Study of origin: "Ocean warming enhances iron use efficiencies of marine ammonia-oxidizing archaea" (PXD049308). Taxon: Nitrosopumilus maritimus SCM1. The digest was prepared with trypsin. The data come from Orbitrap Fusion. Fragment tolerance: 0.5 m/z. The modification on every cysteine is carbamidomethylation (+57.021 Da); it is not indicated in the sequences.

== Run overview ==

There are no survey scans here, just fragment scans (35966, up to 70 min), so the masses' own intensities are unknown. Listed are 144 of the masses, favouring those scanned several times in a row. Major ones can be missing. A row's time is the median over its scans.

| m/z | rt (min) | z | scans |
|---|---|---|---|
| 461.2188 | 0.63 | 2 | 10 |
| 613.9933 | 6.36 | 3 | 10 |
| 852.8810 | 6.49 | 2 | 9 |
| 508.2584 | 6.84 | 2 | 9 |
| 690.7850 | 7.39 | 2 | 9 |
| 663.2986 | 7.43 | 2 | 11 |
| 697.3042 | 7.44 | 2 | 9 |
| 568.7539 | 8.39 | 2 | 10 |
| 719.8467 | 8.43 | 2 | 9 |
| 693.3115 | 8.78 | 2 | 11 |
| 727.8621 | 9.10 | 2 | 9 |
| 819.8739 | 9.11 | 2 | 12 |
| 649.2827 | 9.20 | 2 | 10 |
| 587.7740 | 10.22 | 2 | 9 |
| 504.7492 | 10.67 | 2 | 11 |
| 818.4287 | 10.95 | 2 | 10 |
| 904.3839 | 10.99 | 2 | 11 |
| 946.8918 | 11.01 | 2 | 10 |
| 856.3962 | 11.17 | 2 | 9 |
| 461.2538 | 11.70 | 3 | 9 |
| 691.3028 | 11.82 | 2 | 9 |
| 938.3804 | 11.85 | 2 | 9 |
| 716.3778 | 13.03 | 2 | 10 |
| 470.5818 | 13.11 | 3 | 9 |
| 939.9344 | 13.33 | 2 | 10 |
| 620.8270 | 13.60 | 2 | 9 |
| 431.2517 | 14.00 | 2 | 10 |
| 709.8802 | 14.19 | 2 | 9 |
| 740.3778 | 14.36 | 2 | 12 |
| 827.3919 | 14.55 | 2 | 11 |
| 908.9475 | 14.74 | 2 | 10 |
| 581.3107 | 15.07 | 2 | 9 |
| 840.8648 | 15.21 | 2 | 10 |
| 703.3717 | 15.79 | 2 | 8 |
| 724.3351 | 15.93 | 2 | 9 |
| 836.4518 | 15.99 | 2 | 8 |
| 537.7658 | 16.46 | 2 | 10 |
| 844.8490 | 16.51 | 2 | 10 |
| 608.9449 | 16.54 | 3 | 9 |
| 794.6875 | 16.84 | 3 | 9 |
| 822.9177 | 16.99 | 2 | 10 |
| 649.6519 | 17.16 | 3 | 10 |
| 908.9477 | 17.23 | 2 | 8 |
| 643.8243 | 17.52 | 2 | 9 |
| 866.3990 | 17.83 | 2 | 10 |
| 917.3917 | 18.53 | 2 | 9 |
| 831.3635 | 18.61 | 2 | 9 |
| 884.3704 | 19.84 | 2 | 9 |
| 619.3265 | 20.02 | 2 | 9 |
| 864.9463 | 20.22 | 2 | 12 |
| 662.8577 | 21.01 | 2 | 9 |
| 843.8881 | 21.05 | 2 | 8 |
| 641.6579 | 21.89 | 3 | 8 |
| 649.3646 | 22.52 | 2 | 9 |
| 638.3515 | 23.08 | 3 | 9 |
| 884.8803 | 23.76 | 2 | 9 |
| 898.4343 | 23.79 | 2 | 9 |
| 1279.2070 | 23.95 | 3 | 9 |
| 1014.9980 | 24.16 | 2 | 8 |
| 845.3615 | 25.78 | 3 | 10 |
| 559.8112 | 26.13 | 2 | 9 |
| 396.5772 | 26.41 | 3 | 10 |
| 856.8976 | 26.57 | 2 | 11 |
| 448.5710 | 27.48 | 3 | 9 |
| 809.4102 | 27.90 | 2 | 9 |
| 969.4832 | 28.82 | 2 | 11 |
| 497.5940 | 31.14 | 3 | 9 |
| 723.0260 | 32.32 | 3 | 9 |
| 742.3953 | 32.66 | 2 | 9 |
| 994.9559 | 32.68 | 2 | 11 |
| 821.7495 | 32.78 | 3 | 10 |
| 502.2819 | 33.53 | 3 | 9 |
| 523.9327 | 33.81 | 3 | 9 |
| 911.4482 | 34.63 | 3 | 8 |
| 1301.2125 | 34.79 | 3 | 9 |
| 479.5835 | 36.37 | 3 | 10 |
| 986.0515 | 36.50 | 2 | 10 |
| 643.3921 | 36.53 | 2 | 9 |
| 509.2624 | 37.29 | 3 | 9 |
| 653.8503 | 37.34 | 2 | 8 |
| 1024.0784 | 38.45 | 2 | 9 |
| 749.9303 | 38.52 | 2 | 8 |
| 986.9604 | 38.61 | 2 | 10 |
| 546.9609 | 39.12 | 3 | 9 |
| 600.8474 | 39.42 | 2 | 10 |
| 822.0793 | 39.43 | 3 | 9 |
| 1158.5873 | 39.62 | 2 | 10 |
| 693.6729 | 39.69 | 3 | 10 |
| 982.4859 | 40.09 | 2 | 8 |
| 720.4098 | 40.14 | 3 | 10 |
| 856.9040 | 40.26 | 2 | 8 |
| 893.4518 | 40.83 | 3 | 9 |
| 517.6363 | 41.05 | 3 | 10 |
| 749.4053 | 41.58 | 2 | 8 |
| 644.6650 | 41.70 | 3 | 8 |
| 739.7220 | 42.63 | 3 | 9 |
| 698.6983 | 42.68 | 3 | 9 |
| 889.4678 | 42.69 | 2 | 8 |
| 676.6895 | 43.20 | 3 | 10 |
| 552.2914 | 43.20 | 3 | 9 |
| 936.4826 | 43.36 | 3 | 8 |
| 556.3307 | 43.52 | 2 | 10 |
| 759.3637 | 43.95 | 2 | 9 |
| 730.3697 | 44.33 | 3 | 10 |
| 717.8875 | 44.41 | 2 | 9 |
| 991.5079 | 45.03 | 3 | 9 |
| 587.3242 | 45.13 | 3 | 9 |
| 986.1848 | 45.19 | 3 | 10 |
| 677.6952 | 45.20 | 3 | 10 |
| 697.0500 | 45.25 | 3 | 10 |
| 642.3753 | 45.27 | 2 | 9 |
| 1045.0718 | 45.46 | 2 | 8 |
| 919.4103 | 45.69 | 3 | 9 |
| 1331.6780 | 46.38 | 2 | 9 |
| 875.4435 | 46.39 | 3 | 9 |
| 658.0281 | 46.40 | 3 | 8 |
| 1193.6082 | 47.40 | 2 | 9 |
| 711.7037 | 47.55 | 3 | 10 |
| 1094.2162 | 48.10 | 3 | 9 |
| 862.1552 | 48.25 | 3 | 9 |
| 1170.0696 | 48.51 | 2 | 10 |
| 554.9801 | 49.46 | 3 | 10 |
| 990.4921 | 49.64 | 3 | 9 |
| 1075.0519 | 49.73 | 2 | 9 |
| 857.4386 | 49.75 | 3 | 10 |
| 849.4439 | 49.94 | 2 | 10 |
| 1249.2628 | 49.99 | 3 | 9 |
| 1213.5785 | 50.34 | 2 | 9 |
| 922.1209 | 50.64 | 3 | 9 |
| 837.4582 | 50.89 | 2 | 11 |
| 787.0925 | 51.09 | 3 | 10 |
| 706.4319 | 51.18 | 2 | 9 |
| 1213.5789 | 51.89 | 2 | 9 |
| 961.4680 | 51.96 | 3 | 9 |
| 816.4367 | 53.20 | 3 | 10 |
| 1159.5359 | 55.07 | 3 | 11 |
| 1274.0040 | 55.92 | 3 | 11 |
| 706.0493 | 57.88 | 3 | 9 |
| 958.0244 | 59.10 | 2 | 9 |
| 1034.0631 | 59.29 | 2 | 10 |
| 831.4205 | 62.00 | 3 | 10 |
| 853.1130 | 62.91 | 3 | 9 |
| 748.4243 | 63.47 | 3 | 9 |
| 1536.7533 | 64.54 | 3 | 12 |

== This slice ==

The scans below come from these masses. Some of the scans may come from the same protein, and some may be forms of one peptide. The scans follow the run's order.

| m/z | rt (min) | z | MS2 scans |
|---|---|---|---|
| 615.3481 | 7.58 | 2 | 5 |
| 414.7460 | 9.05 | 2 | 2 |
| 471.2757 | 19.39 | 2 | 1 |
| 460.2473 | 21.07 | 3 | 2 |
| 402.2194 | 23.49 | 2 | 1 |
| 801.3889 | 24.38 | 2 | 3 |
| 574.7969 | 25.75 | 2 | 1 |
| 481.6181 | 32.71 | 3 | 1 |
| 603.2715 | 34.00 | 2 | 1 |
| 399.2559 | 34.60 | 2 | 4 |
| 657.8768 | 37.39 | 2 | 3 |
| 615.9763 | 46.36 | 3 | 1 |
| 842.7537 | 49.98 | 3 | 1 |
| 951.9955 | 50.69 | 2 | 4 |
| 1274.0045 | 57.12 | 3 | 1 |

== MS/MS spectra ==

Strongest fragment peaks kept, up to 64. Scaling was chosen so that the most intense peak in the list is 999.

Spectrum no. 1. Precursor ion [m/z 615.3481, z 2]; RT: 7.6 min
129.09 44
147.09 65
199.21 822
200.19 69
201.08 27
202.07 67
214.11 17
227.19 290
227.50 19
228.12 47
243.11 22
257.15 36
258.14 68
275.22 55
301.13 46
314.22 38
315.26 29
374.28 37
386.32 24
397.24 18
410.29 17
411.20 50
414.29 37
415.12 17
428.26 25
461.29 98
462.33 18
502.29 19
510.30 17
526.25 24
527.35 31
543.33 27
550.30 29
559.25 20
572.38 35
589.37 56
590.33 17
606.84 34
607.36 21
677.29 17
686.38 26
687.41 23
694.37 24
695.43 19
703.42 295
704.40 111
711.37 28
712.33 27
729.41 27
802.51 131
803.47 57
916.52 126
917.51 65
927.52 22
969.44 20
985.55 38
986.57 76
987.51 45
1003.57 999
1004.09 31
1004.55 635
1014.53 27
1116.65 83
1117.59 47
Match: IISNVNQSVQK, 99%
From: Adenylosuccinate lyase (Nmar_1455, A9A3T9)
Fragment matches:
  147.09 y1
  199.21 a2
  227.19 b2
  257.15 y2-H2O
  258.14 y2-NH3
  275.22 y2
  314.22 b3
  374.28 y3
  410.29 b4-H2O
  411.20 b4-NH3
  428.26 b4
  461.29 y4
  462.33 y4+i
  510.30 b5-NH3
  527.35 b5
  572.38 y5-NH3
  589.37 y5
  590.33 y5+i
  686.38 y6-NH3
  703.42 y6
  704.40 y6+i
  802.51 y7
  803.47 y7+i
  916.52 y8
  917.51 y8+i
  927.52 a9
  985.55 y9-H2O
  986.57 y9-NH3
  987.51 y9-NH3+i
  1003.57 y9
  1116.65 y10
  1117.59 y10+i

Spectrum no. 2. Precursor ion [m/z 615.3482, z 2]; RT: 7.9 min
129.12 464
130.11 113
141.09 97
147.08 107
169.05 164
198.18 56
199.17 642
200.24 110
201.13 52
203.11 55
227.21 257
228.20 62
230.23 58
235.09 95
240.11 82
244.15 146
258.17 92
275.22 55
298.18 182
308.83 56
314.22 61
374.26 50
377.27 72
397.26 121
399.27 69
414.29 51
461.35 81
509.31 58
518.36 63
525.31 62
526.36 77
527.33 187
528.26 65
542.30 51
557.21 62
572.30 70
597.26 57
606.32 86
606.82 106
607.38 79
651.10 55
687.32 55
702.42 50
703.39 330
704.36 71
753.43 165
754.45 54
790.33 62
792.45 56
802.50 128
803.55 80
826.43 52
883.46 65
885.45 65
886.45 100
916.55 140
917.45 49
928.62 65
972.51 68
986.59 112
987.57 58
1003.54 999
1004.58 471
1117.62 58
Same precursor as scan 1 and at about the same time. Shared peaks include that scan's y1, y2, y3, y4, y6, y7, y8 and y9.
Match: IISNVNQSVQK, 99%
From: Adenylosuccinate lyase (Nmar_1455, A9A3T9)
Fragment matches:
  129.12 y1-H2O
  147.08 y1
  199.17 a2
  227.21 b2
  258.17 y2-NH3
  275.22 y2
  314.22 b3
  374.26 y3
  461.35 y4
  509.31 b5-H2O
  527.33 b5
  528.26 b5+i
  572.30 y5-NH3
  606.32 parent-H2O^2
  703.39 y6
  704.36 y6+i
  802.50 y7
  803.55 y7+i
  916.55 y8
  917.45 y8+i
  986.59 y9-NH3
  987.57 y9-NH3+i
  1003.54 y9
  1004.58 y9+i

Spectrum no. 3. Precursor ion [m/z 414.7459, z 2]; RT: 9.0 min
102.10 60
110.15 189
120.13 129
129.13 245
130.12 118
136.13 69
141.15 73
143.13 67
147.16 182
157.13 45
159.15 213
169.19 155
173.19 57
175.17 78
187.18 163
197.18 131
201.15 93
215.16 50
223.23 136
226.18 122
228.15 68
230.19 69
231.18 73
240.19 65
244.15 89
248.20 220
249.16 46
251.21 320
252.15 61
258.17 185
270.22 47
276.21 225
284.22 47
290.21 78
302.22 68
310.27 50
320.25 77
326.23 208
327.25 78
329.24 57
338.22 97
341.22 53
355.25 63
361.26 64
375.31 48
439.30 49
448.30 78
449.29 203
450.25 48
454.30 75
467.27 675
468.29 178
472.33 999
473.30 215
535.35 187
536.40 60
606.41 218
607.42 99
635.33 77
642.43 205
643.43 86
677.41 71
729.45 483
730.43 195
Match: VSGIPVEK, 99%
From: ABC-3 protein (Nmar_1653, A9A1N4)
Fragment matches:
  129.13 y1-H2O
  147.16 y1
  159.15 a2
  169.19 b2-H2O
  187.18 b2
  226.18 b3-H2O
  244.15 b3
  258.17 y2-H2O
  276.21 y2
  329.24 a4
  375.31 y3
  472.33 y4
  473.30 y4+i
  535.35 b6-H2O
  536.40 b6-H2O+i
  642.43 y6
  643.43 y6+i
  729.45 y7
  730.43 y7+i

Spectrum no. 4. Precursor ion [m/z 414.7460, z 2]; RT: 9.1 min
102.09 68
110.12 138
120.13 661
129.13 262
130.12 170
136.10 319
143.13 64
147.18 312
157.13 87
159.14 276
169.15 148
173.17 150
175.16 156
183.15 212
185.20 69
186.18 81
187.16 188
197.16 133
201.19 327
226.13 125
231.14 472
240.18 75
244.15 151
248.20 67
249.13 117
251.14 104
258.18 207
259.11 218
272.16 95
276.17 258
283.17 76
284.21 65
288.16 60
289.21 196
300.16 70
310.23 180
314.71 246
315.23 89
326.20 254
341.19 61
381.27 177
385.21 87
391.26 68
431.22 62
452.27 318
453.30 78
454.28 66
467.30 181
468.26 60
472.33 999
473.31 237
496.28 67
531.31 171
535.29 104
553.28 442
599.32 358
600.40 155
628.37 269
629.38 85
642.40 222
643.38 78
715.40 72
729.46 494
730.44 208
Same precursor as scan 3 and at about the same time. Recurring here: scan 3's b2, b3, y1, y2, y4, y6 and y7.
Match: VSGIPVEK, 99%
From: ABC-3 protein (Nmar_1653, A9A1N4)
Fragment matches:
  129.13 y1-H2O
  147.18 y1
  159.14 a2
  169.15 b2-H2O
  187.16 b2
  226.13 b3-H2O
  244.15 b3
  258.18 y2-H2O
  276.17 y2
  472.33 y4
  473.31 y4+i
  535.29 b6-H2O
  553.28 b6
  642.40 y6
  643.38 y6+i
  729.46 y7
  730.44 y7+i

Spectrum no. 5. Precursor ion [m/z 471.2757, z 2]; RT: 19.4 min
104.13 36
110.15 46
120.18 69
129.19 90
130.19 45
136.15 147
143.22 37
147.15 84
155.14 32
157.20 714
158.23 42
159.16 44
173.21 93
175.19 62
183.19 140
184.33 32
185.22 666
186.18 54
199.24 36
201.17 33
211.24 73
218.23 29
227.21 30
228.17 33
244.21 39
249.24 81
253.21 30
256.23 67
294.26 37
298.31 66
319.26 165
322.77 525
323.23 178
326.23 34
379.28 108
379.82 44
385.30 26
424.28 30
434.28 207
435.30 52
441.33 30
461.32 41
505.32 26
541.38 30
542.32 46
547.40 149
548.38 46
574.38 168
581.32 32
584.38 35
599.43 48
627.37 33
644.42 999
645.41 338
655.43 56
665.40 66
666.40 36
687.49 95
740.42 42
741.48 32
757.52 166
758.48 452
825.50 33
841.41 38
Match: AILPIDSGR, 99%
From: Adenylosuccinate lyase (Nmar_1455, A9A3T9)
Fragment matches:
  157.20 a2 or y1-H2O
  175.19 y1
  185.22 b2
  298.31 b3
  319.26 y3
  322.77 y6^2
  379.28 y7^2
  434.28 y4
  435.30 y4+i
  547.40 y5
  548.38 y5+i
  627.37 y6-NH3
  644.42 y6
  645.41 y6+i
  757.52 y7

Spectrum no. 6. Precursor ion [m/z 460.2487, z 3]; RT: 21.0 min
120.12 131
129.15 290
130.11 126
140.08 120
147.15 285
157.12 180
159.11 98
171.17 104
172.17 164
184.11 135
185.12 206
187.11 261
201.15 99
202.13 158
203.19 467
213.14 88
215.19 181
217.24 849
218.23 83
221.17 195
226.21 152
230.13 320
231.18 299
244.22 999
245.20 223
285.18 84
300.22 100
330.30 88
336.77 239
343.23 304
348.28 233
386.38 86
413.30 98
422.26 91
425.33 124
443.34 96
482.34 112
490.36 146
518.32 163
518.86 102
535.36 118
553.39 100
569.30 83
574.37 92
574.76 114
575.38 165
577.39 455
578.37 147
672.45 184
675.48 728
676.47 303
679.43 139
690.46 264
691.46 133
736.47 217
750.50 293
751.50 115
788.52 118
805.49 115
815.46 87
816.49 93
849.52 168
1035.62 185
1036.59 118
Match: TEIGEVAEQFKK, 98%
From: Adenylosuccinate lyase (Nmar_1455, A9A3T9)
Fragment matches:
  120.12 Imm-F
  129.15 y1-H2O
  147.15 y1
  203.19 a2
  213.14 b2-H2O
  422.26 y3
  425.33 y7^2
  518.32 y9^2
  679.43 y5
  750.50 y6
  751.50 y6+i
  849.52 y7
  1035.62 y9
  1036.59 y9+i

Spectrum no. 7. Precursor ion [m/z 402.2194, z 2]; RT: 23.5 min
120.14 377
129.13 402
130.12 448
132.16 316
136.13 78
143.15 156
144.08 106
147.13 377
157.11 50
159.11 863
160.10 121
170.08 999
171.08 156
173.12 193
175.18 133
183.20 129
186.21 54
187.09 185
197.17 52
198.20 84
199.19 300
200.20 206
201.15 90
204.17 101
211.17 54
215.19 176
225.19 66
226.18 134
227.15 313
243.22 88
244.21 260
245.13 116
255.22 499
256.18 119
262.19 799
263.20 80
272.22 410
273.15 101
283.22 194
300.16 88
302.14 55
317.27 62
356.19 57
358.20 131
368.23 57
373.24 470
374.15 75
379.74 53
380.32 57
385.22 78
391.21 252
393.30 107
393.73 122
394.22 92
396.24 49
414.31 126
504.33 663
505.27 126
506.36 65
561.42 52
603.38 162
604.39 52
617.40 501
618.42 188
Match: DAIKNDK, 30%
From: Adenylosuccinate lyase (Nmar_1455, A9A3T9), if the peptide is right
Fragment matches:
  129.13 y1-H2O
  147.13 y1
  159.11 a2
  187.09 b2
  244.21 y2-H2O
  262.19 y2
  272.22 a3
  300.16 b3
  358.20 y3-H2O
  393.30 parent-H2O^2
  504.33 y4
  505.27 y4+i
  617.40 y5
  618.42 y5+i

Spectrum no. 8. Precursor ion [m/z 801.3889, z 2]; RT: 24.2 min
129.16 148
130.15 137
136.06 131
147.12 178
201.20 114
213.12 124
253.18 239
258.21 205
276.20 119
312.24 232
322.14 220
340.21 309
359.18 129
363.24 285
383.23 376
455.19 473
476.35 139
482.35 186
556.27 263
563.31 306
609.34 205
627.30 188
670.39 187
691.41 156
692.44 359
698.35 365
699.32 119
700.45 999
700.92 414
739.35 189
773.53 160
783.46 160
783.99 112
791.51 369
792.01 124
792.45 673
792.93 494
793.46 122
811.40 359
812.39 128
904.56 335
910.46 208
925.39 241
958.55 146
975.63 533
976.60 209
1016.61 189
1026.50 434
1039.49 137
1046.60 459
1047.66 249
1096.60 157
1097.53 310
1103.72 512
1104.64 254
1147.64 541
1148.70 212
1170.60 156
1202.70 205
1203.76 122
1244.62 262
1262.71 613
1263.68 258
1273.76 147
Match: SDHDTAALVESLSEK, 99%
From: Adenylosuccinate lyase (Nmar_1455, A9A3T9)
Fragment matches:
  129.16 y1-H2O
  147.12 y1
  258.21 y2-H2O
  276.20 y2
  312.24 a3
  322.14 b3-H2O
  340.21 b3
  363.24 y3
  455.19 b4
  476.35 y4
  556.27 b5
  563.31 y5
  609.34 b6-H2O
  627.30 b6
  692.44 y6
  698.35 b7
  699.32 b7+i
  700.45 y13^2
  783.46 a8
  791.51 y7
  792.45 parent-H2O^2
  811.40 b8
  812.39 b8+i
  904.56 y8
  910.46 b9
  958.55 y9-NH3
  975.63 y9
  976.60 y9+i
  1039.49 b10
  1046.60 y10
  1047.66 y10+i
  1147.64 y11
  1148.70 y11+i
  1262.71 y12
  1263.68 y12+i

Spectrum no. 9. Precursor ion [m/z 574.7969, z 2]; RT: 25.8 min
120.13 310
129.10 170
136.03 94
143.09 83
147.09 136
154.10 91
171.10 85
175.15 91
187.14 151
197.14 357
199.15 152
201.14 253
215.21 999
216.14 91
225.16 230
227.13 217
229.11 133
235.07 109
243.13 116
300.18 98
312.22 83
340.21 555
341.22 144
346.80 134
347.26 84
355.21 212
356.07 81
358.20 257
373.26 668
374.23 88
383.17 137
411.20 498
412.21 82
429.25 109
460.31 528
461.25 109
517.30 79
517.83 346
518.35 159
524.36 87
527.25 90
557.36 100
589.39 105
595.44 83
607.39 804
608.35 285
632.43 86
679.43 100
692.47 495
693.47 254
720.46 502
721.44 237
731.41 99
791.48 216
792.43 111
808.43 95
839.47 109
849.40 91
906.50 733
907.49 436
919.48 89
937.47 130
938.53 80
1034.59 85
Match: EIDAIFSPEK, 99%
From: Adenylosuccinate lyase (Nmar_1455, A9A3T9)
Fragment matches:
  120.13 Imm-F
  129.10 y1-H2O
  147.09 y1
  215.21 a2
  225.16 b2-H2O
  243.13 b2
  340.21 b3-H2O
  355.21 y3-H2O
  358.20 b3
  373.26 y3
  374.23 y3+i
  411.20 b4-H2O
  412.21 b4-H2O+i
  429.25 b4
  460.31 y4
  461.25 y4+i
  524.36 b5-H2O
  607.39 y5
  608.35 y5+i
  720.46 y6
  721.44 y6+i
  791.48 y7
  792.43 y7+i
  906.50 y8
  907.49 y8+i

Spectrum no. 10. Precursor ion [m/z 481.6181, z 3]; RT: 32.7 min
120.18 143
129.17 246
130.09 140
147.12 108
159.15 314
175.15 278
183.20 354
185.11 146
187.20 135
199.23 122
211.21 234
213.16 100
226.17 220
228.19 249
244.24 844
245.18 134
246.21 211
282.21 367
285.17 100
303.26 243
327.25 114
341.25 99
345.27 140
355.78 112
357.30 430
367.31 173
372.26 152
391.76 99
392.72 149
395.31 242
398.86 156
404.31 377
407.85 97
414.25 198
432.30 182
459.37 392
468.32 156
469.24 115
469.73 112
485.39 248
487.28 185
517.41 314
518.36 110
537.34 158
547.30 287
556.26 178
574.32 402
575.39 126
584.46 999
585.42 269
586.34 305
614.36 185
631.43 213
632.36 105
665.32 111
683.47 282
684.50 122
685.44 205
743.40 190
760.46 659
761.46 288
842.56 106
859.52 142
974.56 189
Match: KGFALNEVVQLPK, 99%
From: Large ribosomal subunit protein uL1 (rpl1, A9A579)
Fragment matches:
  120.18 Imm-F
  129.17 y1-H2O
  147.12 y1
  244.24 y2
  357.30 y3
  404.31 b4
  468.32 y4-NH3
  485.39 y4
  517.41 b5
  518.36 b5+i
  584.46 y5
  585.42 y5+i
  631.43 b6
  632.36 b6+i
  683.47 y6
  684.50 y6+i
  760.46 b7
  761.46 b7+i
  859.52 b8

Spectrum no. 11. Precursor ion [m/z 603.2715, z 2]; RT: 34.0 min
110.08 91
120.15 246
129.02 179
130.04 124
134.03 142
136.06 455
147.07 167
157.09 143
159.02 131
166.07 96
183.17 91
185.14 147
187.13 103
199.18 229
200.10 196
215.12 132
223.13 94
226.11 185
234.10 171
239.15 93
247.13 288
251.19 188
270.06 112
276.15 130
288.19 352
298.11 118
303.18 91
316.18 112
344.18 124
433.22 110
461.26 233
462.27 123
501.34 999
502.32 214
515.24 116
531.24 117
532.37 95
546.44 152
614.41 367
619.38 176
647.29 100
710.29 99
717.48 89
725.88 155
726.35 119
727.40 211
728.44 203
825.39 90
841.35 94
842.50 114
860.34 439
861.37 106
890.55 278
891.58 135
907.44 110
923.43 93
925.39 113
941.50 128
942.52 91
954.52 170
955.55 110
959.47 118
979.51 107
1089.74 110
Match: LTWNDDDVLD, 99%
From: Uncharacterized protein (Nmar_0750, A9A4F7)
Fragment matches:
  134.03 y1
  159.02 Imm-W
  187.13 a2
  215.12 b2
  247.13 y2
  461.26 y4
  515.24 b4
  727.40 b6-H2O
  860.34 b7
  861.37 b7+i
  959.47 b8

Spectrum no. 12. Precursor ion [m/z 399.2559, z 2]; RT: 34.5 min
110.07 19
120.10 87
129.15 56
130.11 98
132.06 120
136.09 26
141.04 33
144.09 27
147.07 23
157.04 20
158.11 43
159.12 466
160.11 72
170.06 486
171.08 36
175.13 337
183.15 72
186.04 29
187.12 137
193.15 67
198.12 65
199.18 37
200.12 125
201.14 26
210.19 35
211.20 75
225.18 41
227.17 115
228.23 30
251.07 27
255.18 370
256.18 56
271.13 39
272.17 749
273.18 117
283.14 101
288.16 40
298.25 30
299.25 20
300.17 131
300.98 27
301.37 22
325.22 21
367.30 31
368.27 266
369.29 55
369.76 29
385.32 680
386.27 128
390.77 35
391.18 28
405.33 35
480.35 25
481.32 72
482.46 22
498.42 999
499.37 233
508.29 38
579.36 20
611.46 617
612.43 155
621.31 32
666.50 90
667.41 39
Match: no confident match

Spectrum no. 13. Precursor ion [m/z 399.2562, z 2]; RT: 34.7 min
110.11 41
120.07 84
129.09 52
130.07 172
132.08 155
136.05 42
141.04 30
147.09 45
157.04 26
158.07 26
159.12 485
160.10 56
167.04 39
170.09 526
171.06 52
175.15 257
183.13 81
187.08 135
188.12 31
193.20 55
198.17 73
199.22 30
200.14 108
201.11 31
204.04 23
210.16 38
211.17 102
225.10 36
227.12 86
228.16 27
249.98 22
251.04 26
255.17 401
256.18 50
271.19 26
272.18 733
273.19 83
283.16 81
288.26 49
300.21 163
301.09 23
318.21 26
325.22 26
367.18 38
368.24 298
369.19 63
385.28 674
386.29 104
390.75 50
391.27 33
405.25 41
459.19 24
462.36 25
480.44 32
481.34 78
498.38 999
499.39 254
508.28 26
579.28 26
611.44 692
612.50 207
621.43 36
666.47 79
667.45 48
Match: not identified

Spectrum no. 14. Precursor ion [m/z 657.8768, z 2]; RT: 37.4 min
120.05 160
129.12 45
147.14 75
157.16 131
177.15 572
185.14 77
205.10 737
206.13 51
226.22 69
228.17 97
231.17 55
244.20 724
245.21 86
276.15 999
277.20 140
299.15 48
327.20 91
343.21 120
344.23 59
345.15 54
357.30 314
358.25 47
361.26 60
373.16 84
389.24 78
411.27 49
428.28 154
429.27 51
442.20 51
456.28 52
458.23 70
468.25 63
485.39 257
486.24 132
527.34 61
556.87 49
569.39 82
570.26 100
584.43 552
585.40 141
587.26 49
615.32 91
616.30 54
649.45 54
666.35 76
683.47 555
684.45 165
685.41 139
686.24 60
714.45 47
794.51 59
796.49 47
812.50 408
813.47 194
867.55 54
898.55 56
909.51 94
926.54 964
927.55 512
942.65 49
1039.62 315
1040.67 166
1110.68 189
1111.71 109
Relative to scan 10, this peptide measures about 128.09 Da lighter. Recurring here: that scan's y1, y2, y3, y4, y5 and y6. Shifted by that mass: scan 10's b4 to 276.15 (b3 here), b5 to 389.24 (b4 here).
Match: GFALNEVVQLPK, 99%
From: Large ribosomal subunit protein uL1 (rpl1, A9A579)
Fragment matches:
  120.05 Imm-F
  129.12 y1-H2O
  147.14 y1
  177.15 a2
  205.10 b2
  226.22 y2-H2O
  244.20 y2
  276.15 b3
  357.30 y3
  358.25 y3+i
  361.26 a4
  389.24 b4
  468.25 y4-NH3
  485.39 y4
  584.43 y5
  585.40 y5+i
  615.32 b6-NH3
  666.35 y6-NH3
  683.47 y6
  684.45 y6+i
  714.45 b7-NH3
  794.51 y7-H2O
  812.50 y7
  909.51 y8-NH3
  926.54 y8
  927.55 y8+i
  1039.62 y9
  1040.67 y9+i
  1110.68 y10
  1111.71 y10+i

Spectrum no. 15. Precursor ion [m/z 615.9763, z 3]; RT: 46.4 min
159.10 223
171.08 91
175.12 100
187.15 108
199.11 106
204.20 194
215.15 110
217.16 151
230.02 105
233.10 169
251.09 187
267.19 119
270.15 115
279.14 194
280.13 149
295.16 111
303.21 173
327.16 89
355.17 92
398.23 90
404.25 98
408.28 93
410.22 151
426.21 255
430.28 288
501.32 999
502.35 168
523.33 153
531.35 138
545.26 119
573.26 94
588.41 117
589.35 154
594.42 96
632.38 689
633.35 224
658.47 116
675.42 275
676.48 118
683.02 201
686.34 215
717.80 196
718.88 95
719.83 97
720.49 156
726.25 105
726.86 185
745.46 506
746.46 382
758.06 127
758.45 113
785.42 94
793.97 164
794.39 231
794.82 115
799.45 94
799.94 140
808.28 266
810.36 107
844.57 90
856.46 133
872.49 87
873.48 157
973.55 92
Match: YDFFLADTQIMPTVGK, 99%
From: Large ribosomal subunit protein uL1 (rpl1, A9A579)
Fragment matches:
  187.15 y2-NH3
  204.20 y2
  251.09 a2
  279.14 b2
  303.21 y3
  398.23 a3
  404.25 y4
  426.21 b3
  501.32 y5
  502.35 y5+i
  545.26 y10^2 or a4
  573.26 b4
  632.38 y6
  633.35 y6+i
  686.34 b5
  745.46 y7
  872.49 b7
  873.48 y8
  973.55 b8

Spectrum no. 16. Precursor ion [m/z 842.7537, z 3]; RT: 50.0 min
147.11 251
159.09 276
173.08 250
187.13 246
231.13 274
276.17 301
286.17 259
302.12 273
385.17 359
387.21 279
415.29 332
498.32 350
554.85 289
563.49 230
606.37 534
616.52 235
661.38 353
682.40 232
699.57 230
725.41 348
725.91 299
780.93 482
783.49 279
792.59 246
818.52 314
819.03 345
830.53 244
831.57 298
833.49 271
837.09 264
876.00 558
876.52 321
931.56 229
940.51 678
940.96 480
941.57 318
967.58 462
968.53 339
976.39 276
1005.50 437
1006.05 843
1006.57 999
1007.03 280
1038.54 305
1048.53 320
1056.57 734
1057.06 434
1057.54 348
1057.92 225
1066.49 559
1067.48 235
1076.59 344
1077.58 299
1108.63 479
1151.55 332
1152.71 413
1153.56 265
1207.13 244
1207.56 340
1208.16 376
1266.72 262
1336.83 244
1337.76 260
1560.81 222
Match: IGDETMEDADLAINAHAVLSAIEK, 99%
From: Large ribosomal subunit protein uL1 (rpl1, A9A579)
Fragment matches:
  147.11 y1
  276.17 y2
  286.17 b3
  387.21 a4
  415.29 b4
  498.32 b5-H2O
  725.41 y14^2
  818.52 y16^2
  830.53 y8
  837.09 parent-H2O^3
  876.00 y17^2
  931.56 y18-H2O^2
  940.51 y18^2
  967.58 y9
  968.53 y9+i
  1006.05 y19^2
  1038.54 y10
  1056.57 y20^2
  1152.71 y11
  1153.56 y11+i
  1207.56 y23^2
  1336.83 y13

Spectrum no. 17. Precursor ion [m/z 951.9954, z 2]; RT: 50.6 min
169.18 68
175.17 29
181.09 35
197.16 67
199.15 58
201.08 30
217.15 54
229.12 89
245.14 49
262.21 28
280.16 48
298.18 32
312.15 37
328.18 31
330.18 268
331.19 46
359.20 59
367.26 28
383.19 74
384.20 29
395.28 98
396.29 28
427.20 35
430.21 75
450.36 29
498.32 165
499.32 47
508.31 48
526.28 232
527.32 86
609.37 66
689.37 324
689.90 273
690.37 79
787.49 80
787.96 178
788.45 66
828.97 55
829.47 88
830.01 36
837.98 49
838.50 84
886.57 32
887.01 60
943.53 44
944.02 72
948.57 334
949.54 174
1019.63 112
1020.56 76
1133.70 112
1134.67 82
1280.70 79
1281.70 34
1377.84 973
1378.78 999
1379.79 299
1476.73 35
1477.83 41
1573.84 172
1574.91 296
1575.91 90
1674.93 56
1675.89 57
Match: MPTPVPFNAPIESFLSR, 99%
From: Large ribosomal subunit protein uL1 (rpl1, A9A579)
Fragment matches:
  175.17 y1
  201.08 a2
  229.12 b2
  245.14 y2-NH3
  262.21 y2
  312.15 b3-H2O
  330.18 b3
  427.20 b4
  498.32 a5
  508.31 b5-H2O
  526.28 b5
  527.32 b5+i
  609.37 y5
  689.37 y12^2
  787.49 y14^2
  828.97 y15-H2O^2
  837.98 y15^2
  886.57 y16^2
  948.57 y8
  949.54 y8+i
  1019.63 y9
  1020.56 y9+i
  1133.70 y10
  1134.67 y10+i
  1280.70 y11
  1281.70 y11+i
  1377.84 y12
  1378.78 y12+i
  1476.73 y13
  1573.84 y14
  1674.93 y15
  1675.89 y15+i

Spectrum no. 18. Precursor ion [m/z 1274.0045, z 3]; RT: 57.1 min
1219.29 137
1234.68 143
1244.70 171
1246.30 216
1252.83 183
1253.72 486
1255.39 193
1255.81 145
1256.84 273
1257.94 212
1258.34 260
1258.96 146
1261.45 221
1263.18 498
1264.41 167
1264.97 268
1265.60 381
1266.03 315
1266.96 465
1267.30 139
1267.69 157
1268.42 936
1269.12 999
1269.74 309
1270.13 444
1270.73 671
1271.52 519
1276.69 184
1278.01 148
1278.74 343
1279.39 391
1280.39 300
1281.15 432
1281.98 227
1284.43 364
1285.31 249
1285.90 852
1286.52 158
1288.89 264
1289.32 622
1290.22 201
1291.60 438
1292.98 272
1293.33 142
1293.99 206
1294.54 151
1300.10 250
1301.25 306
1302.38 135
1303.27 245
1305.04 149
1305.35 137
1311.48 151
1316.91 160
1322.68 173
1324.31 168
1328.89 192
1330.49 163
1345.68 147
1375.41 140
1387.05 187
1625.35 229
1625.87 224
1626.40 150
Match: unidentified

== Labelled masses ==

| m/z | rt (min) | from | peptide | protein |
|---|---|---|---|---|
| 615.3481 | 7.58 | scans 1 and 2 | IISNVNQSVQK | Adenylosuccinate lyase (A9A3T9) |
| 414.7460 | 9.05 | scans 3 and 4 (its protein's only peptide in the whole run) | VSGIPVEK | ABC-3 protein (A9A1N4) (rests on one peptide) |
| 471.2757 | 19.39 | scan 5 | AILPIDSGR | Adenylosuccinate lyase (A9A3T9) |
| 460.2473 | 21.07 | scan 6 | TEIGEVAEQFKK | Adenylosuccinate lyase (A9A3T9) |
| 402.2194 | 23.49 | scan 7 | DAIKNDK (only a guess) | Adenylosuccinate lyase (A9A3T9), if the peptide is right |
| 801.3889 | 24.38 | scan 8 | SDHDTAALVESLSEK | Adenylosuccinate lyase (A9A3T9) |
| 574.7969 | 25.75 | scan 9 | EIDAIFSPEK | Adenylosuccinate lyase (A9A3T9) |
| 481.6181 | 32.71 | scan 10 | KGFALNEVVQLPK | rpl1 |
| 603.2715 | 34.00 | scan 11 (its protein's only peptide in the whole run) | LTWNDDDVLD | Uncharacterized protein (A9A4F7) (rests on one peptide) |
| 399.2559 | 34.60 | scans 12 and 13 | not assigned | - |
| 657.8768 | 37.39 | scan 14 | GFALNEVVQLPK | rpl1 |
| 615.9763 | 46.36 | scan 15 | YDFFLADTQIMPTVGK | rpl1 |
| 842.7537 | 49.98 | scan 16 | IGDETMEDADLAINAHAVLSAIEK | rpl1 |
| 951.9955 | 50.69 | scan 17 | MPTPVPFNAPIESFLSR | rpl1 |
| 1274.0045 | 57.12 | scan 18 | not assigned | - |

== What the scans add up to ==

- Scans 1, 2, 5, 6, 8 and 9: 5 peptides of Adenylosuccinate lyase (Nmar_1455, A9A3T9). These scans cover residues 2-10, 75-89, 259-270, 420-429 and 437-447 of its 453 residues. Scan 7 may belong here too.
- Scans 10, 14, 15, 16 and 17: 5 peptides of Large ribosomal subunit protein uL1 (rpl1, A9A579). These scans cover residues 40-52, 102-117, 129-145 and 164-187 of its 220 residues.